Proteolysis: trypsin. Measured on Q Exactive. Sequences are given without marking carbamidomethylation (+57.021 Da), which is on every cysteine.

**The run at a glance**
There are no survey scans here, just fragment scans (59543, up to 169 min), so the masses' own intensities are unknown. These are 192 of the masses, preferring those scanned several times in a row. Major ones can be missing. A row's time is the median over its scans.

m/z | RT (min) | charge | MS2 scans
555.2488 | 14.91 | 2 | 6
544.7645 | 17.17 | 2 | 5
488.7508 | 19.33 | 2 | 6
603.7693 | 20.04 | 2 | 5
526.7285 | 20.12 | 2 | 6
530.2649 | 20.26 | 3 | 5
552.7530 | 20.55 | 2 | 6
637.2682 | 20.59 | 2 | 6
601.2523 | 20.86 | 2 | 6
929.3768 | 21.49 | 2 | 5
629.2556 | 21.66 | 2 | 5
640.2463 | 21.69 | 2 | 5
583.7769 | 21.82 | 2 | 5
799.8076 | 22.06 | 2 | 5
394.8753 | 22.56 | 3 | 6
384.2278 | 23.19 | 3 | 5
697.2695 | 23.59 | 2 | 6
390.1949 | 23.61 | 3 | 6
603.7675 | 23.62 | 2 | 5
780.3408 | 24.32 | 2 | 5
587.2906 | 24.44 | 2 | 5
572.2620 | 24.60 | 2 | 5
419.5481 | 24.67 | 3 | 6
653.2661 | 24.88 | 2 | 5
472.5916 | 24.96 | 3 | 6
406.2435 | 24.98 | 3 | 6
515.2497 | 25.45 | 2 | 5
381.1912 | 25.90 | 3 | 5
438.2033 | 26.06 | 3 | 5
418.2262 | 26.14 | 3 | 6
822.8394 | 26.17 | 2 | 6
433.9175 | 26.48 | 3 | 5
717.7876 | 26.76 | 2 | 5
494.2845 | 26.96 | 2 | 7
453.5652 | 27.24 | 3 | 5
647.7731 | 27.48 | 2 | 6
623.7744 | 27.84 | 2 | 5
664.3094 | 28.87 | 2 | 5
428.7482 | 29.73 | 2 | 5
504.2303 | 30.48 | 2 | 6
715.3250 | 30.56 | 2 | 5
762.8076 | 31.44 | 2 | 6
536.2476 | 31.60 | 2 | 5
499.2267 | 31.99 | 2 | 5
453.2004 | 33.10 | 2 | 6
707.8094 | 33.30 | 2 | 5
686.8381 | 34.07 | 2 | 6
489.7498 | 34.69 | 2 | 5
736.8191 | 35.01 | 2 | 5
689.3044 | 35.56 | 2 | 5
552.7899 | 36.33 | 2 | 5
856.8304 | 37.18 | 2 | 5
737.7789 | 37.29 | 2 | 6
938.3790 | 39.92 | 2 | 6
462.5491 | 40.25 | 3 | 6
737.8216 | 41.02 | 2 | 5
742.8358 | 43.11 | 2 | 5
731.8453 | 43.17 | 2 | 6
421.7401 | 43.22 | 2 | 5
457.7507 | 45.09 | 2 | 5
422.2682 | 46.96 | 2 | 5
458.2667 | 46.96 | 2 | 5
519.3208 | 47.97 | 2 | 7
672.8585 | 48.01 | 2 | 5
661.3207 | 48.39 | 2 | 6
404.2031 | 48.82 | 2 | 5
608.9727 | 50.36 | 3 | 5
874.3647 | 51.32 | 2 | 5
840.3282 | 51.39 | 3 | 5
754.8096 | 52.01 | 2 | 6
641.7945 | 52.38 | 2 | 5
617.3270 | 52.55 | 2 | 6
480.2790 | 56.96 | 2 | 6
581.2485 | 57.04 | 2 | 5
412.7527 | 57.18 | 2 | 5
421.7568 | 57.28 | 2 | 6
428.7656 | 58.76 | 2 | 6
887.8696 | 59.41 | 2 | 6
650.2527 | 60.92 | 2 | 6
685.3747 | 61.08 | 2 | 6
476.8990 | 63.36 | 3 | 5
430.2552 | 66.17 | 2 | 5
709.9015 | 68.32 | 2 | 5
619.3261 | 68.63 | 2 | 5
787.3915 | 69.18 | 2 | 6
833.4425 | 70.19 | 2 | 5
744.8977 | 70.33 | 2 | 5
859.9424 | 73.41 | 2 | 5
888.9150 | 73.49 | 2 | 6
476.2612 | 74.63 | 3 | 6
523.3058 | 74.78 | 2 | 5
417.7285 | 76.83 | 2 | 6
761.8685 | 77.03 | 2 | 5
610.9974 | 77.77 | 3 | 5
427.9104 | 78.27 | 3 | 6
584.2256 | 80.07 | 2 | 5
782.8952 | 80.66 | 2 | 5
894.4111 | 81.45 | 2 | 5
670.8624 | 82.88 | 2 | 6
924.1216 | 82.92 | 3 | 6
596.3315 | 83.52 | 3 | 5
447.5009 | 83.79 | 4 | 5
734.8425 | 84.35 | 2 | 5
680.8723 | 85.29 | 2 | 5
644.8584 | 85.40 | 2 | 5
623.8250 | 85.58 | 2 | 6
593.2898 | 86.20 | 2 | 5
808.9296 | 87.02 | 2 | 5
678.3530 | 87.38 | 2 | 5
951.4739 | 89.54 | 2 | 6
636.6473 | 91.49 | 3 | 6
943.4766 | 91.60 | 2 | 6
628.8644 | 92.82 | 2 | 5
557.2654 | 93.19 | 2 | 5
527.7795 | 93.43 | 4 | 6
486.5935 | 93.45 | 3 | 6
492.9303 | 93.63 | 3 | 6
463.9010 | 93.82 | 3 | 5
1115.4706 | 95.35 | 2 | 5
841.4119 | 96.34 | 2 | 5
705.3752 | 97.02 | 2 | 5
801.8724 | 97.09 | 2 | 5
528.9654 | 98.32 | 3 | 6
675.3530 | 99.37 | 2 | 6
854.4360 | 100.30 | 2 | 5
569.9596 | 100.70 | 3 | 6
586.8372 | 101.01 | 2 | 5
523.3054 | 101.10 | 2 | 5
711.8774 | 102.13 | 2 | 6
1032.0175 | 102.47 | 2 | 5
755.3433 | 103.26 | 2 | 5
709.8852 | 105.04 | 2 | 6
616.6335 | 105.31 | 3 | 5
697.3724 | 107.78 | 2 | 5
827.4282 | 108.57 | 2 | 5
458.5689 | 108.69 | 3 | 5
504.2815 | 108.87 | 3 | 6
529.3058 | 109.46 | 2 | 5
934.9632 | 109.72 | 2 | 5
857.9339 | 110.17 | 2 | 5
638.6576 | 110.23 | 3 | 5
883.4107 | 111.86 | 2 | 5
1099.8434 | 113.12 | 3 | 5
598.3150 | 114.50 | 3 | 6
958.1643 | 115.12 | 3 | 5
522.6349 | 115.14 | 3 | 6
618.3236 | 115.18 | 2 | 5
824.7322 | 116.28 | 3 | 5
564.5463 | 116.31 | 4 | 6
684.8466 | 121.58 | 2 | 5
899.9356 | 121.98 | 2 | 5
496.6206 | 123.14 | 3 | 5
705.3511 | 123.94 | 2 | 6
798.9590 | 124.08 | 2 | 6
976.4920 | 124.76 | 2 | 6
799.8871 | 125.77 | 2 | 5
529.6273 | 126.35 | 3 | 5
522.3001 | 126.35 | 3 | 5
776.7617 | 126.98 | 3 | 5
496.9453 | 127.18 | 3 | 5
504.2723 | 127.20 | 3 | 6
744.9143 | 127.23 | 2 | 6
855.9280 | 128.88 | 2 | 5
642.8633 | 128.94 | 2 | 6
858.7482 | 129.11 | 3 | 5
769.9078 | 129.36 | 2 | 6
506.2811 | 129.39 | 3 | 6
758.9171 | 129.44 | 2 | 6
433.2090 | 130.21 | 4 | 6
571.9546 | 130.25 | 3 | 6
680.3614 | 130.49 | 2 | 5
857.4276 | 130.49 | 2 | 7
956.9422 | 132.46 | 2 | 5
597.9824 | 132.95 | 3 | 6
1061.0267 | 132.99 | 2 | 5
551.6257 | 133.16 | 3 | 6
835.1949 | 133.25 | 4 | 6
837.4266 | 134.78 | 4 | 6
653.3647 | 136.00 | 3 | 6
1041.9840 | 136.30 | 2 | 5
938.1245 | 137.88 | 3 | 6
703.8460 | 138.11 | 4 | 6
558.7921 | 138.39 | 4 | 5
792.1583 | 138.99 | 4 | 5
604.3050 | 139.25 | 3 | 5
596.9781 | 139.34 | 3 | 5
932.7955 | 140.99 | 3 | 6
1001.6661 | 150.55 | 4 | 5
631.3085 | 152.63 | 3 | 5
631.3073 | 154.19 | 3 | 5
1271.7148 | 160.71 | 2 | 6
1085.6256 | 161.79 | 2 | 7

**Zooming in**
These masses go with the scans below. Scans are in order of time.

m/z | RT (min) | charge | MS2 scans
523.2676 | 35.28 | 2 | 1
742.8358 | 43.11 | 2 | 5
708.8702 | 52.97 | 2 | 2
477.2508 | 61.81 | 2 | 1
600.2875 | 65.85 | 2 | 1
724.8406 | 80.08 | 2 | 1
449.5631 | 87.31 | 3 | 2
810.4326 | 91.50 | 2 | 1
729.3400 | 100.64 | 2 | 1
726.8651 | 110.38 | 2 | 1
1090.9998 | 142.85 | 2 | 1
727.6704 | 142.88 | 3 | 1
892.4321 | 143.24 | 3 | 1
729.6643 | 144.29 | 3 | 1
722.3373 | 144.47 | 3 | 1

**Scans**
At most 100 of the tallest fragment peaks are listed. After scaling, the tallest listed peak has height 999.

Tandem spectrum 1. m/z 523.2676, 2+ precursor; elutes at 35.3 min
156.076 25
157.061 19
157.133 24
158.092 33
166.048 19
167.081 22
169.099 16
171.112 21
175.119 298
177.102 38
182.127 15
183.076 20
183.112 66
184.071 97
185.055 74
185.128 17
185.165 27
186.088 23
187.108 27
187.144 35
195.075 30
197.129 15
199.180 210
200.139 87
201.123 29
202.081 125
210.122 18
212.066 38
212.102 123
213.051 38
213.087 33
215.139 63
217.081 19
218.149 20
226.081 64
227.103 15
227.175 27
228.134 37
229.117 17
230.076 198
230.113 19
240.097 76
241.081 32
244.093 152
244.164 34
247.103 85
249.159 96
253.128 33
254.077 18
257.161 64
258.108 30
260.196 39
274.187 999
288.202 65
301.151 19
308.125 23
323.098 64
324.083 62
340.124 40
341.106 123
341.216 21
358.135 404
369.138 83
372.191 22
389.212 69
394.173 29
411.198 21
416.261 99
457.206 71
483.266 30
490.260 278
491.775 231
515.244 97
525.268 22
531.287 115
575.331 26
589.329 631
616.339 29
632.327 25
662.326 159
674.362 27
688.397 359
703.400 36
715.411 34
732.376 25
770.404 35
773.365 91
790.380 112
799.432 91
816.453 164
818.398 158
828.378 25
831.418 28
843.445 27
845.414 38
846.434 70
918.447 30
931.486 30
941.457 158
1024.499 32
What each peak is:
158.092 y1-NH3
175.119 y1
183.112 internal VT-H2O
200.139 internal QV-CO
201.123 internal VT
202.081 a2
212.066 b2-H2O
213.051 b2-NH3
217.081 internal TD
228.134 internal QV
230.076 b2
244.093 internal DQ
257.161 y2-NH3
274.187 y2
340.124 b3-H2O
341.106 b3-NH3
358.135 b3
389.212 y3
457.206 b4
490.260 y4
589.329 y5
688.397 y6
799.432 y7-NH3
816.453 y7
931.486 y8
Candidate: NDQVVTDVR
Probability: 0.99
Lower-ranked matches: none in contention

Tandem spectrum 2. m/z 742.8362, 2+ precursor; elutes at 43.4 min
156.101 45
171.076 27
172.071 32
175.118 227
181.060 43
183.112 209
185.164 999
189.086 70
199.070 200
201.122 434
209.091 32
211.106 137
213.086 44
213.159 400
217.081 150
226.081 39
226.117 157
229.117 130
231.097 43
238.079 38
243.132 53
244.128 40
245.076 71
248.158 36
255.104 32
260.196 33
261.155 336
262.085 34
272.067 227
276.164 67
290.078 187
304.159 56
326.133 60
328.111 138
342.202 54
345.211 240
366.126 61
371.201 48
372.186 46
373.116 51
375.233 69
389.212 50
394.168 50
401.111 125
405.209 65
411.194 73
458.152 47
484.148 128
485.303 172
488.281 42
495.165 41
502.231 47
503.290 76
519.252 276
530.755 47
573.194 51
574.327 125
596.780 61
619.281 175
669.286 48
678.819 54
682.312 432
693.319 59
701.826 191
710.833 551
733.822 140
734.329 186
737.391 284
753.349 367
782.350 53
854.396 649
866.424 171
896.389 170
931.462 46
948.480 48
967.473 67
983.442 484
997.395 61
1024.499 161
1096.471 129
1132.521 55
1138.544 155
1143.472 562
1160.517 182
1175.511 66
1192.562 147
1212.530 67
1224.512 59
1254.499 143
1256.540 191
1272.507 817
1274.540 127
What each peak is:
175.118 y1
185.164 a2
213.086 internal ET-H2O
213.159 b2
231.097 internal ET
243.132 internal IE
262.085 internal EC-CO
272.067 internal EC-H2O
290.078 internal EC
304.159 y2
342.202 b3
405.209 y3
502.231 b4
519.252 y4
682.312 y5
733.822 precursor-H2O²⁺
734.329 precursor-NH3²⁺
753.349 y6
854.396 y7
983.442 y8
1143.472 y9
1254.499 y10-H2O
1272.507 y10
Candidate: VIECETAYNTER
Probability: 0.99
Lower-ranked matches: none in contention

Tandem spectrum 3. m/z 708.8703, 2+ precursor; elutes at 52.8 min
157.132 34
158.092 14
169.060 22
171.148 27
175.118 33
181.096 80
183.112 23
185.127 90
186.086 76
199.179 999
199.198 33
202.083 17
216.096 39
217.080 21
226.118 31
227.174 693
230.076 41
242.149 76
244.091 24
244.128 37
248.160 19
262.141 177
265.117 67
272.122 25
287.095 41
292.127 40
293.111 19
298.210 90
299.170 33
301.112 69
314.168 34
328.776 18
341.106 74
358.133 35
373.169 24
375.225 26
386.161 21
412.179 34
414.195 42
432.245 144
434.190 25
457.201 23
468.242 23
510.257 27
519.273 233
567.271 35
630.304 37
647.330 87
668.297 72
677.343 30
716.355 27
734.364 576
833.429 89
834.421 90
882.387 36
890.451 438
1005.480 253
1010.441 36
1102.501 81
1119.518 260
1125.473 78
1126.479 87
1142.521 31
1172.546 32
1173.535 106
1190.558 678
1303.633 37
What each peak is:
157.132 internal LA-CO
158.092 internal AN-CO
185.127 internal LA
186.086 internal AN
199.179 a2
202.083 internal ND-CO
216.096 internal SQ
227.174 b2
230.076 internal ND
244.128 y2-H2O
262.141 y2
272.122 internal DGV
287.095 internal NDG
298.210 b3
299.170 internal LAN
301.112 internal AND
358.133 internal ANDG
373.169 internal SGID
375.225 y3
386.161 internal NDGV
414.195 internal LAND
432.245 y4
510.257 b5-NH3
519.273 y5
567.271 b6-NH3
630.304 y6-NH3
647.330 y6
716.355 y7-H2O
734.364 y7
833.429 y8
890.451 y9
1005.480 y10
1102.501 y11-NH3
1119.518 y11
1172.546 y12-H2O
1173.535 y12-NH3
1190.558 y12
1303.633 y13
Candidate: ILANDGVSQSGIDK
Probability: 0.99
Lower-ranked matches: none in contention

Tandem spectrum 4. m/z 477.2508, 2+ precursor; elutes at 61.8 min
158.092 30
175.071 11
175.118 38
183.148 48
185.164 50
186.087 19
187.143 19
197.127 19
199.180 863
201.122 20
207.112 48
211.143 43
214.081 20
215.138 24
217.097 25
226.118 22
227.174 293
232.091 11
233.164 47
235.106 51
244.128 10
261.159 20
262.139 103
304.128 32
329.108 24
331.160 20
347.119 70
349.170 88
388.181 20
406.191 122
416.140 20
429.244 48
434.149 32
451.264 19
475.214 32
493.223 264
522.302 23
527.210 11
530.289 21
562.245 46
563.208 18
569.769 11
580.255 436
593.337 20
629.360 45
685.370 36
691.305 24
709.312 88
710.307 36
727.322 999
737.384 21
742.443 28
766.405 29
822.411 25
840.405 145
What each peak is:
175.071 internal SS
199.180 a2
207.112 internal FS-CO
214.081 internal SSG-H2O
217.097 internal FS-H2O
227.174 b2
232.091 internal SSG
233.164 internal LF-CO
235.106 internal FS
244.128 y2-H2O
261.159 internal LF
262.139 y2
331.160 y3-H2O
347.119 internal SGSD
349.170 y3
388.181 y4-H2O
406.191 y4
475.214 y5-H2O
493.223 y5
562.245 y6-H2O
580.255 y6
709.312 y7-H2O
727.322 y7
840.405 y8
Candidate: LLFSSGSDK
Probability: 0.99
Lower-ranked matches: none in contention

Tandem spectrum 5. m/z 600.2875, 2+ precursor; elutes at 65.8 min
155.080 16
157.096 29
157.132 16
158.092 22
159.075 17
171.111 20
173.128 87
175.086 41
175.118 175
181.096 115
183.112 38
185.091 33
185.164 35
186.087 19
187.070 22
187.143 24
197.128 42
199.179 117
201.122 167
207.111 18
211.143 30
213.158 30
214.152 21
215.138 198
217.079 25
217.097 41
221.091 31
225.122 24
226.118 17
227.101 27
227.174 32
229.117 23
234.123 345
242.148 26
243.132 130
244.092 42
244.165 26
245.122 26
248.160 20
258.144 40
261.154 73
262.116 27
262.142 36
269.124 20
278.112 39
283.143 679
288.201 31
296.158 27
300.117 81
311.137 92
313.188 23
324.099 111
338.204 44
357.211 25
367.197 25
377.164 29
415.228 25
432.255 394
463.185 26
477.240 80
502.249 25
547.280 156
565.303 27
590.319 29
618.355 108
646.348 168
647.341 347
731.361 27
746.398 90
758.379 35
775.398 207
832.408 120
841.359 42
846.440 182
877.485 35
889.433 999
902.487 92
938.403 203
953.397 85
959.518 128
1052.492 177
What each peak is:
158.092 y1-NH3
159.075 internal GE-CO
171.111 internal GI
173.128 internal IS-CO
175.118 y1
183.112 internal IS-H2O
187.070 internal GE
201.122 internal IS
221.091 internal YG
229.117 internal EV
244.092 internal GGE
245.122 y2-NH3
258.144 internal GIS
278.112 internal YGG
283.143 a2
311.137 b2
415.228 y4-NH3
432.255 y4
547.280 y5
646.348 y6
832.408 y8
889.433 y9
1052.492 y10
Candidate: FYGGEVDGISR
Probability: 0.99
Lower-ranked matches: none in contention

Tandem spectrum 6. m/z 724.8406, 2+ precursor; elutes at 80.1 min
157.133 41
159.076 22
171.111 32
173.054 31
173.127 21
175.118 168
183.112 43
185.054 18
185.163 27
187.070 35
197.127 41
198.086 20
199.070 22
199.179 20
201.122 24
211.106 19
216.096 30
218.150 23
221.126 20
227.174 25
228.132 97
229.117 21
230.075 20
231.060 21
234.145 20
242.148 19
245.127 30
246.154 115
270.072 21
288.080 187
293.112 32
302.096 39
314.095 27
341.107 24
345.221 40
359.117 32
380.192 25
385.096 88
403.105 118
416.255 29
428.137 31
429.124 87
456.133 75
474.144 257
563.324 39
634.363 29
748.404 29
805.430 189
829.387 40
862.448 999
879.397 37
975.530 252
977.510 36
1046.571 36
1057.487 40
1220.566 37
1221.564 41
What each peak is:
159.076 internal DA-CO
171.111 internal IG
173.054 b2
175.118 y1
187.070 internal DA
228.132 internal IGG
231.060 internal DD
242.148 internal AIG
246.154 y2
270.072 b3-H2O
288.080 b3
302.096 internal DDA
345.221 y3
359.117 internal GDDA
385.096 b4-H2O
403.105 b4
416.255 y4
456.133 b5-H2O
474.144 b5
563.324 y5
634.363 y6
748.404 y7
805.430 y8
862.448 y9
975.530 y10
1046.571 y11
Candidate: DGDDAIGGNAFAVAR
Probability: 0.99
Lower-ranked matches: none in contention

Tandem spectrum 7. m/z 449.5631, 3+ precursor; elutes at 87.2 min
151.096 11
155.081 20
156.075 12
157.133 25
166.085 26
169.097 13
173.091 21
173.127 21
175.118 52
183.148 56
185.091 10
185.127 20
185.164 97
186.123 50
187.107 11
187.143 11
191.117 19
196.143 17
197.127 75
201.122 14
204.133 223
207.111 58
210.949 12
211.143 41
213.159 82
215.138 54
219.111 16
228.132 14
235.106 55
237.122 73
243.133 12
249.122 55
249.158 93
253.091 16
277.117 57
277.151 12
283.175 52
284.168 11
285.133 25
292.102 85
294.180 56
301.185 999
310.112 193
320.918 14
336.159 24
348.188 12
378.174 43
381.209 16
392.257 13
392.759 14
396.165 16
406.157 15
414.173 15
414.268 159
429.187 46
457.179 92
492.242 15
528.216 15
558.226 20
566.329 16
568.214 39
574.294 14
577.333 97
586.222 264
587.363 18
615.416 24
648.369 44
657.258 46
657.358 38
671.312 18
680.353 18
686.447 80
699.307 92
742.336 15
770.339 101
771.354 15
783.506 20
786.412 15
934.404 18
What each peak is:
151.096 y3²⁺
155.081 internal PG
157.133 internal IA-CO
183.148 internal LP-CO
185.127 internal IA
186.123 y2-H2O
187.107 y2-NH3
204.133 y2
207.111 internal AY-CO
211.143 internal LP
215.138 internal EI-CO
235.106 internal AY
243.133 internal EI
249.122 internal FE-CO
249.158 internal YL-CO
253.091 internal DH
277.117 internal FE
277.151 internal YL
283.175 y3-H2O
285.133 internal HF
292.102 b3-H2O
301.185 y3
310.112 b3
348.188 internal IAY
396.165 internal HFE-H2O
414.173 internal HFE
414.268 y4
429.187 a4
457.179 b4
558.226 a5
568.214 b5-H2O
577.333 y5
586.222 b5
648.369 y6
671.312 a6
699.307 b6
770.339 b7
Candidate: GDHFEIAYLPGK
Probability: 0.99
Lower-ranked matches: none in contention

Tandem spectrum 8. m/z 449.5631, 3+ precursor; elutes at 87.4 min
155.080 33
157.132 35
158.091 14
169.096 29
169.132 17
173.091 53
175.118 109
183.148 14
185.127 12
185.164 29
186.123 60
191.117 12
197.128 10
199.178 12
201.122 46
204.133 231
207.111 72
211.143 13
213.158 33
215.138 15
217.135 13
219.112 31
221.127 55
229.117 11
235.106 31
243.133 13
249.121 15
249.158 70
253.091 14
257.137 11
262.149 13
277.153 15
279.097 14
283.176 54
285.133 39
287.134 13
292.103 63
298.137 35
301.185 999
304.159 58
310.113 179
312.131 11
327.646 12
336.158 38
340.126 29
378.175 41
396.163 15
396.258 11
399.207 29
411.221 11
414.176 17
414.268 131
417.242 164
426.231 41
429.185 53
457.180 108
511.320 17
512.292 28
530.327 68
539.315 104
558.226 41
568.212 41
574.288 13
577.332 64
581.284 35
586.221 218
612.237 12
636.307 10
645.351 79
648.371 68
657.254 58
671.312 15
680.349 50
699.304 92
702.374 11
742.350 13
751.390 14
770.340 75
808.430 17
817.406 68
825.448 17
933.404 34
Same precursor as scan 7 and at about the same time. The peaks in common include that scan's b5, b6, b7, y2, y3, y4, y5 and y6.
What each peak is:
155.080 internal PG
157.132 internal IA-CO
183.148 internal LP-CO
185.127 internal IA
186.123 y2-H2O
204.133 y2
207.111 internal AY-CO
211.143 internal LP
215.138 internal EI-CO
235.106 internal AY
243.133 internal EI
249.158 internal YL-CO
253.091 internal DH
257.137 internal HF-CO
277.153 internal YL
283.176 y3-H2O
285.133 internal HF
292.103 b3-H2O
301.185 y3
310.113 b3
396.163 internal HFE-H2O
396.258 y4-H2O
414.176 internal HFE
414.268 y4
429.185 a4
457.180 b4
558.226 a5
568.212 b5-H2O
577.332 y5
586.221 b5
648.371 y6
671.312 a6
699.304 b6
742.350 a7
770.340 b7
933.404 b8
Candidate: GDHFEIAYLPGK
Probability: 0.99
Lower-ranked matches: none in contention

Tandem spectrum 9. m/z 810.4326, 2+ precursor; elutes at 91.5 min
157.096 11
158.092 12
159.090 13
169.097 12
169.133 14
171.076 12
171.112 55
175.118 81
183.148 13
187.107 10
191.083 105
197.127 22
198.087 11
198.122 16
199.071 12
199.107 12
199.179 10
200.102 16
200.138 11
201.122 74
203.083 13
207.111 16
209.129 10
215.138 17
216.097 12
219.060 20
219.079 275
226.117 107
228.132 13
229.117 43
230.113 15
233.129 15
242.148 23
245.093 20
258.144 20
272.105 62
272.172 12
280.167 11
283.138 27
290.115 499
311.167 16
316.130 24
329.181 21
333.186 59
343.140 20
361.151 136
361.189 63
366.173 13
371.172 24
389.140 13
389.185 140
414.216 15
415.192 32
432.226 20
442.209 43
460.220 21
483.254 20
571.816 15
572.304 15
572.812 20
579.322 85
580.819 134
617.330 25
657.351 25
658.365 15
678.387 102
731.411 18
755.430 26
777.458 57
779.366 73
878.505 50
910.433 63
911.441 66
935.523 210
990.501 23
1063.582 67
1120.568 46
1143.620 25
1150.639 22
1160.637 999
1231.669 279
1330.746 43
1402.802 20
What each peak is:
157.096 internal VG
158.092 y1-NH3
169.097 internal AP
171.112 internal AV
175.118 y1
191.083 a2
198.122 internal PQ-CO
201.122 internal TV
203.083 internal MA
219.079 b2
226.117 internal PQ
242.148 internal AVA
258.144 internal GTV
272.105 b3-H2O
283.138 internal PQG
290.115 b3
333.186 y3
361.189 a4
371.172 b4-H2O
389.185 b4
432.226 a5
442.209 b5-H2O
460.220 b5
483.254 internal PQGTV
571.816 y11-H2O²⁺
572.304 y11-NH3²⁺
579.322 y5
580.819 y11²⁺
678.387 y6
777.458 y7
878.505 y8
935.523 y9
1063.582 y10
1160.637 y11
1231.669 y12
1330.746 y13
Candidate: SMAVAPQGTVVFVGTR
Probability: 0.99
Lower-ranked matches: none in contention

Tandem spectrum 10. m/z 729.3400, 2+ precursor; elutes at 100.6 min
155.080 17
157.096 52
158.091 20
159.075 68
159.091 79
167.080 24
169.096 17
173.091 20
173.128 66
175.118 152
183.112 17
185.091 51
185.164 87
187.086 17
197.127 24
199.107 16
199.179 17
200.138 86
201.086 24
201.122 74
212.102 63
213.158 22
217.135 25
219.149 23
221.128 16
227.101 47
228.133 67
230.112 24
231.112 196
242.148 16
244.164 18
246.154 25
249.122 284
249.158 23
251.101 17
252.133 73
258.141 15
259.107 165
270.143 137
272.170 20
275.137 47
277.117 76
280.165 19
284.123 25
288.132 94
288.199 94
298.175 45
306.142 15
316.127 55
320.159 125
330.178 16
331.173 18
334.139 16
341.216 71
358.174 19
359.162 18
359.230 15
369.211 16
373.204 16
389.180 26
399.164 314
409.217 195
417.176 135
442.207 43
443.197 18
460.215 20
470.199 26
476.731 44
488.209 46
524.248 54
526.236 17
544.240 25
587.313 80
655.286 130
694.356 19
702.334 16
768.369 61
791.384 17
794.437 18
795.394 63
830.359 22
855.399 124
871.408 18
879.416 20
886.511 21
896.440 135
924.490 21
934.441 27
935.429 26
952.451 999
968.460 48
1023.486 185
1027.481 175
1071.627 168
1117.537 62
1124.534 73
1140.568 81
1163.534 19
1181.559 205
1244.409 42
What each peak is:
155.080 internal TA-H2O
157.096 internal PS-CO
158.091 y1-NH3
159.075 internal GT
167.080 internal PS-H2O
169.096 internal AP
173.091 internal TA
173.128 internal SI-CO
175.118 y1
183.112 internal SI-H2O
185.091 internal PS
201.122 internal SI
212.102 internal GTA-H2O
230.112 internal GTA
246.154 y2
249.122 a2
252.133 internal TAP-H2O
259.107 b2-H2O
270.143 internal TAP
277.117 b2
280.165 internal PSI-H2O
298.175 internal PSI
306.142 a3
316.127 b3-H2O
334.139 b3
369.211 internal APSI
409.217 y3
417.176 b4-H2O
476.731 y8²⁺
488.209 b5-H2O
524.248 y4
544.240 internal PSIMD
655.286 y5
768.369 y6
855.399 y7
934.441 b9
935.429 y8-NH3
952.451 y8
1023.486 y9
1124.534 y10
1163.534 y11-H2O
1181.559 y11
Candidate: EFGTAPSIMDYAR
Probability: 0.99
Lower-ranked matches: none in contention

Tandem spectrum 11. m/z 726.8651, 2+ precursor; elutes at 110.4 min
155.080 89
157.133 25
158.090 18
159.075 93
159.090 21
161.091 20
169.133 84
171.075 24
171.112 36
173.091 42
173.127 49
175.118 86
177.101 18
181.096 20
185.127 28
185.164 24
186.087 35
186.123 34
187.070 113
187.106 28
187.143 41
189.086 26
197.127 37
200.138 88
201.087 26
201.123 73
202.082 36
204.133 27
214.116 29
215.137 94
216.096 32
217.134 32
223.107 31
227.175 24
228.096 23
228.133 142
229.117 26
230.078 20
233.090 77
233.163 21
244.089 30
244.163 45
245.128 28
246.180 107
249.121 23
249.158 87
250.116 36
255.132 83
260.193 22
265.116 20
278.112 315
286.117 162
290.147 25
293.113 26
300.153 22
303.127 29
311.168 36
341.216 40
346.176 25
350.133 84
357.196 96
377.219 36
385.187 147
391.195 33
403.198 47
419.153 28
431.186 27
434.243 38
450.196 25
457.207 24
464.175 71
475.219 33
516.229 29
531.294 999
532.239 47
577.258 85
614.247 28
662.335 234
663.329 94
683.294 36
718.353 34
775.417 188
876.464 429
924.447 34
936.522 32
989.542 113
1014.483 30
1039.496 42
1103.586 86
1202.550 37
What each peak is:
155.080 internal PG
159.075 a2
187.070 b2
187.143 internal LT-CO
197.127 internal LT-H2O
200.138 internal NL-CO
215.137 internal LT
228.133 internal NL
246.180 y2
250.116 internal YN-CO
265.116 internal EY-CO
278.112 internal YN
293.113 internal EY
346.176 internal TLM
350.133 b3
377.219 y3
385.187 internal PGMV
391.195 internal YNL
434.243 y4
464.175 b4
531.294 y5
577.258 b5
662.335 y6
718.353 precursor-NH3²⁺
775.417 y7
876.464 y8
989.542 y9
1103.586 y10
Candidate: GEYNLTLMPGMVK
Probability: 0.99
Lower-ranked matches: none in contention

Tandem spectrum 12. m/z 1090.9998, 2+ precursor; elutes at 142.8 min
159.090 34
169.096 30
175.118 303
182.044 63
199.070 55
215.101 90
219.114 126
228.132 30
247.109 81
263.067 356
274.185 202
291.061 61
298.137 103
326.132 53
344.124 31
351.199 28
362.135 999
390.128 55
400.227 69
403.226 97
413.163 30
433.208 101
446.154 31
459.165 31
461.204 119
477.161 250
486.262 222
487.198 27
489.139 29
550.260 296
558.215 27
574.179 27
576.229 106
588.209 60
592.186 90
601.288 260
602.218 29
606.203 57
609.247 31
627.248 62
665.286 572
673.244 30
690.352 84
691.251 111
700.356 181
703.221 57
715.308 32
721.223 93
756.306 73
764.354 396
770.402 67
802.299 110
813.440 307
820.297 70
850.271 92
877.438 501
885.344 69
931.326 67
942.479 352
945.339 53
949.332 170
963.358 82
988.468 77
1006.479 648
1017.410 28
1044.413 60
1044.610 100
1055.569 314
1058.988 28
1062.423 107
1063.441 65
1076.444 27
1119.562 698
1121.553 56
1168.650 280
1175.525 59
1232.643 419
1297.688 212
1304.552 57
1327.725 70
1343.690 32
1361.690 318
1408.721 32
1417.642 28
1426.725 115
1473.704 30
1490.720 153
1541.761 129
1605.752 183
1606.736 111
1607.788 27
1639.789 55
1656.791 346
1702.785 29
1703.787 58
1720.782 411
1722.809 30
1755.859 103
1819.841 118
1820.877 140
What each peak is:
175.118 y1
215.101 b2
219.114 internal M[Oxidation]V-CO
247.109 internal M[Oxidation]V
263.067 internal DM[Oxidation]
274.185 y2
298.137 b3-CH4SO
344.124 b3-H2O
362.135 b3
403.226 y3
433.208 a4
459.165 internal VDDE
461.204 b4
477.161 internal DM[Oxidation]VD
486.262 y4-CH4SO
487.198 internal DEEL
489.139 internal DDEE
550.260 y4
558.215 b5-H2O
576.229 b5
601.288 y5-CH4SO
665.286 y5
673.244 b6-H2O
691.251 b6
700.356 y6-CH4SO
764.354 y6
813.440 y7-CH4SO
820.297 b7
877.438 y7
885.344 b8-CH4SO
931.326 b8-H2O
942.479 y8-CH4SO
949.332 b8
988.468 y8-H2O
1006.479 y8
1044.413 b9-H2O
1055.569 y9-CH4SO
1058.988 precursor-CH4SO²⁺
1062.423 b9
1119.562 y9
1168.650 y10-CH4SO
1232.643 y10
1297.688 y11-CH4SO
1304.552 b11
1361.690 y11
1417.642 b12
1426.725 y12-CH4SO
1473.704 y12-NH3
1490.720 y12
1541.761 y13-CH4SO
1605.752 y13
1656.791 y14-CH4SO
1702.785 y14-H2O
1703.787 y14-H2O+i
1720.782 y14
1755.859 y15-CH4SO
1819.841 y15
Candidate: VDM[Oxidation]VDDEELLELVDM[Oxidation]EVR
Probability: 0.99
Lower-ranked matches: none in contention

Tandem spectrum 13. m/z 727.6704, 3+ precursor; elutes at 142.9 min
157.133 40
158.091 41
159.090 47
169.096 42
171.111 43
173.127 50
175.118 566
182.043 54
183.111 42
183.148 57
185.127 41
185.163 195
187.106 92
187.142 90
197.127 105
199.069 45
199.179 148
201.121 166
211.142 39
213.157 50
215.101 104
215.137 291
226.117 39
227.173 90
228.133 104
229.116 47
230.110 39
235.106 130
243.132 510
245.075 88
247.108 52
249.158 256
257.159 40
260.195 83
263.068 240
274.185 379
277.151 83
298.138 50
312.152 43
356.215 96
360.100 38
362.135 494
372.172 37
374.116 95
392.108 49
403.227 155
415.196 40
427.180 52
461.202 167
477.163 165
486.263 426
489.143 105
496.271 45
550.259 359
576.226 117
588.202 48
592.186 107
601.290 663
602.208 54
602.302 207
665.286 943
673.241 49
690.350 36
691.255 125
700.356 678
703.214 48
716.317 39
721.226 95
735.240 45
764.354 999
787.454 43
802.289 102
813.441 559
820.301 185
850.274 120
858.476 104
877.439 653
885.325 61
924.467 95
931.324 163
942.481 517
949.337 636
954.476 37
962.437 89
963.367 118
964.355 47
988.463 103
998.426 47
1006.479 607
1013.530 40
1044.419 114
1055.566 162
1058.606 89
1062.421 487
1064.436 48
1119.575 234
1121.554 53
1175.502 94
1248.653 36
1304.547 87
Same neutral mass as scan 12, in a different charge state and at about the same time. Recurring here: scan 12's y1, y2, y3, y4, y5, y6, y7 and y8.
What each peak is:
158.091 y1-NH3
175.118 y1
185.163 internal LV-CO
187.106 a2
199.179 internal LL-CO
201.121 internal EV-CO
213.157 internal LV
215.101 b2
215.137 internal EL-CO
227.173 internal LL
229.116 internal EV
243.132 internal EL
245.075 internal DE
247.108 internal M[Oxidation]V
257.159 y2-NH3
263.068 internal DM[Oxidation]
274.185 y2
298.138 b3-CH4SO
356.215 internal ELL
360.100 internal DDE
362.135 b3
372.172 internal EEL
374.116 internal DEE
392.108 internal DM[Oxidation]E
403.227 y3
461.202 b4
477.163 internal DM[Oxidation]VD
486.263 y4-CH4SO
489.143 internal DDEE
550.259 y4
576.226 b5
601.290 y5-CH4SO
665.286 y5
673.241 b6-H2O
691.255 b6
700.356 y6-CH4SO
764.354 y6
802.289 b7-H2O
813.441 y7-CH4SO
820.301 b7
877.439 y7
931.324 b8-H2O
942.481 y8-CH4SO
949.337 b8
988.463 y8-H2O
998.426 b9-CH4SO
1006.479 y8
1044.419 b9-H2O
1055.566 y9-CH4SO
1062.421 b9
1175.502 b10
1304.547 b11
Candidate: VDM[Oxidation]VDDEELLELVDM[Oxidation]EVR
Probability: 0.99
Lower-ranked matches: none in contention

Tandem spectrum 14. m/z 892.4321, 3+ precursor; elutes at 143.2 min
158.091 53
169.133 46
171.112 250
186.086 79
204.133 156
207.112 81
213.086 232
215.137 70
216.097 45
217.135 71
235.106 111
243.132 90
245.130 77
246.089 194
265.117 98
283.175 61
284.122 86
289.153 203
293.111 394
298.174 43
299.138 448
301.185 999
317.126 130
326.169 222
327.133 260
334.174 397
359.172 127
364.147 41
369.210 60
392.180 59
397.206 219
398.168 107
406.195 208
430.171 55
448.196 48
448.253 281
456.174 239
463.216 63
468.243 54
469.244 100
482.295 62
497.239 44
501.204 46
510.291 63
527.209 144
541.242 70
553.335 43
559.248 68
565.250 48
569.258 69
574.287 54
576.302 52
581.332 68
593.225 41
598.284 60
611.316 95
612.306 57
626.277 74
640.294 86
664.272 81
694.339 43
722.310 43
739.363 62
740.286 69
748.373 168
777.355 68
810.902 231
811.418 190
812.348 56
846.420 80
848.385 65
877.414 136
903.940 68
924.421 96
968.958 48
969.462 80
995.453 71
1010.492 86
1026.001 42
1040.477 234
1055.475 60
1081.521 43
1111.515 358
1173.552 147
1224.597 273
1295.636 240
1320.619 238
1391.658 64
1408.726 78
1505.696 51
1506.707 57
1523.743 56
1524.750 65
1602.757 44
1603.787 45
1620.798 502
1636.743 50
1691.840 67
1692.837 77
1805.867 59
What each peak is:
158.091 internal NA-CO
171.112 b2
186.086 internal NA
204.133 y2
207.112 internal AY-CO
213.086 internal PD
215.137 internal EL-CO
217.135 internal LM-CO
235.106 internal AY
243.132 internal EL
245.130 internal LM
246.089 internal MN
265.117 internal YE-CO
283.175 y3-H2O
284.122 internal APD
293.111 internal YE
299.138 internal YY-CO
301.185 y3
317.126 internal MNA
326.169 internal PDL
327.133 internal YY
334.174 b3
359.172 internal LMN
364.147 internal AYE
397.206 internal APDL
398.168 internal AYY
406.195 internal YEL
430.171 internal YEH
448.196 internal HYF
448.253 y4
456.174 internal YYE
469.244 a4
497.239 b4
501.204 internal AYEH
510.291 internal PDLAL
527.209 internal AYYE
569.258 internal YYEL
598.284 a5
611.316 y5
626.277 b5
739.363 b6
748.373 y6
810.902 y14²⁺
846.420 y15²⁺
877.414 y7
968.958 y17²⁺
969.462 y17²⁺+i
1040.477 y8
1055.475 b9
1111.515 y9
1224.597 y10
1295.636 y11
1408.726 y12
1506.707 y13-NH3
1523.743 y13
1524.750 y13+i
1620.798 y14
1691.840 y15
1692.837 y15+i
1805.867 y16
Candidate: VAYYELMNAPDLALAYEHYFPGK
Probability: 0.99
Lower-ranked matches: none in contention

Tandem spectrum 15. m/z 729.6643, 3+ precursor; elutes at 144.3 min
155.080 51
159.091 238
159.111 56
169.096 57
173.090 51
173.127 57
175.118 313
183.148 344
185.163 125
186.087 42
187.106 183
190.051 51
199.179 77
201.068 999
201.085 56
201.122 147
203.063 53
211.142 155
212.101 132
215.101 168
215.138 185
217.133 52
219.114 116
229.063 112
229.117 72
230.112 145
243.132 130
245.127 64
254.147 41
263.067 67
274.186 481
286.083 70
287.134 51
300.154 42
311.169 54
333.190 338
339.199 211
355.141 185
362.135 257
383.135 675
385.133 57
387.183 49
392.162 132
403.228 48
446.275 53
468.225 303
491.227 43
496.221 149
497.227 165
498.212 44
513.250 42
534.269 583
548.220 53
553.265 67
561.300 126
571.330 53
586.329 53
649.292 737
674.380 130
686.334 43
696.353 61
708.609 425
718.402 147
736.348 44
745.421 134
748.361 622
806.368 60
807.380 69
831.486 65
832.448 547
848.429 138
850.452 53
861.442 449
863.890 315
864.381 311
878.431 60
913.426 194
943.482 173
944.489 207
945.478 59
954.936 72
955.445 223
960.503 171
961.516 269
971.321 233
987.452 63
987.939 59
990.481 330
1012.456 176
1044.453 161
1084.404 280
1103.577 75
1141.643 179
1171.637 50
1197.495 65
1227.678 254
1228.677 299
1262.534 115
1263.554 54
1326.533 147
Relative to scan 13, the neutral mass is about 5.98 Da heavier. Recurring here: that scan's b2, b3, y1, y2 and y3.
What each peak is:
175.118 y1
187.106 a2
215.101 b2
274.186 y2
362.135 b3
403.228 y3
534.269 y4
649.292 y5
748.361 y6
806.368 y13²⁺
861.442 y7
863.890 y14²⁺
913.426 y15²⁺
971.321 b8
990.481 y8
1012.456 y17-CH4SO²⁺
1044.453 y17²⁺
1084.404 b9
1103.577 y9
1197.495 b10
1262.534 b11-CH4SO
1326.533 b11
Candidate: VDM[Oxidation]VDDEELLELVDMEVR + a sodium ion in place of a proton (+21.982 Da) (site open)
Probability: 0.90
Lower-ranked matches: none in contention

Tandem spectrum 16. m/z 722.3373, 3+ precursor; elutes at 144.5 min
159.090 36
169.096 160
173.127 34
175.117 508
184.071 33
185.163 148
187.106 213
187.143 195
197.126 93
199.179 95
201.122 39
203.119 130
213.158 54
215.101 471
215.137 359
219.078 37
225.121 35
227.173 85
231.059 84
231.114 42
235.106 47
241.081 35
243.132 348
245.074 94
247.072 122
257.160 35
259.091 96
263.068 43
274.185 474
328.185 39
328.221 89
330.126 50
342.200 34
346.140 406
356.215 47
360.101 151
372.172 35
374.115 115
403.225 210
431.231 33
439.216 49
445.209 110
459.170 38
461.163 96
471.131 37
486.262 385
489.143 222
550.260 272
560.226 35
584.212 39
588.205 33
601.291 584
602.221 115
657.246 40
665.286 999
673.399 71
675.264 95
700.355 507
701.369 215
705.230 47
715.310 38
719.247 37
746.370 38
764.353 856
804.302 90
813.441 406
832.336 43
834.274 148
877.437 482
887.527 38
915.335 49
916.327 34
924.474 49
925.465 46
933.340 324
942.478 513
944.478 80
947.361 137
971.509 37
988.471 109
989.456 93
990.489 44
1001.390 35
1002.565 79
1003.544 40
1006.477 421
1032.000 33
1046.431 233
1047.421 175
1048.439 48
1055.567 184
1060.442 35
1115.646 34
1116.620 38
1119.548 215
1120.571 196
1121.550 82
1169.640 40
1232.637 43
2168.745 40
Relative to scan 12, the neutral mass is about 15.99 Da lighter. Shared peaks include that scan's y2, y3, y4, y5, y6, y7, y8 and y10. Moved by the same mass: scan 12's b3 to 346.140, b4 to 445.209, b6 to 675.264, b7 to 804.302, b8 to 933.340.
What each peak is:
175.117 y1
185.163 internal LV-CO
187.106 a2
199.179 internal LL-CO
203.119 internal MV-CO
213.158 internal LV
215.101 b2
215.137 internal EL-CO
219.078 internal DM-CO
225.121 internal EL-H2O
227.173 internal LL
231.059 internal DD
231.114 internal MV
241.081 internal EE-H2O
243.132 internal EL
245.074 internal DE
247.072 internal DM
257.160 y2-NH3
259.091 internal EE
263.068 internal DM[Oxidation]
274.185 y2
328.185 internal LVD
330.126 internal VDD
342.200 internal ELV
346.140 b3
356.215 internal ELL
360.101 internal DDE
372.172 internal EEL
374.115 internal DEE
403.225 y3
445.209 b4
459.170 internal VDDE
461.163 internal DMVD
486.262 y4-CH4SO
489.143 internal DDEE
550.260 y4
601.291 y5-CH4SO
657.246 b6-H2O
665.286 y5
675.264 b6
700.355 y6-CH4SO
764.353 y6
804.302 b7
813.441 y7-CH4SO
877.437 y7
915.335 b8-H2O
933.340 b8
942.478 y8-CH4SO
988.471 y8-H2O
989.456 y8-NH3
1006.477 y8
1046.431 b9
1055.567 y9-CH4SO
1232.637 y10
Candidate: VDMVDDEELLELVDM[Oxidation]EVR
Probability: 0.99
Lower-ranked matches: none in contention

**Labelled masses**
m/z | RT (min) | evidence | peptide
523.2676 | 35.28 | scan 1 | NDQVVTDVR
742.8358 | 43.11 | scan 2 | VIECETAYNTER
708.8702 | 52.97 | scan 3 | ILANDGVSQSGIDK
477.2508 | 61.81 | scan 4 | LLFSSGSDK
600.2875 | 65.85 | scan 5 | FYGGEVDGISR
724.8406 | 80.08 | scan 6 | DGDDAIGGNAFAVAR
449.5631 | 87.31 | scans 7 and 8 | GDHFEIAYLPGK
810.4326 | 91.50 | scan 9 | SMAVAPQGTVVFVGTR
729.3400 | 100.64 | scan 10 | EFGTAPSIMDYAR
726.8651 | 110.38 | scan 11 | GEYNLTLMPGMVK
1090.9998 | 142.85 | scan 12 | VDM[Oxidation]VDDEELLELVDM[Oxidation]EVR
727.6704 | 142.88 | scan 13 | VDM[Oxidation]VDDEELLELVDM[Oxidation]EVR
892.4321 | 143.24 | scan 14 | VAYYELMNAPDLALAYEHYFPGK
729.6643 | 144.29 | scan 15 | VDM[Oxidation]VDDEELLELVDMEVR and a sodium ion in place of a proton (+21.982 Da), position not fixed by the fragments
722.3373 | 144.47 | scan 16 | VDMVDDEELLELVDM[Oxidation]EVR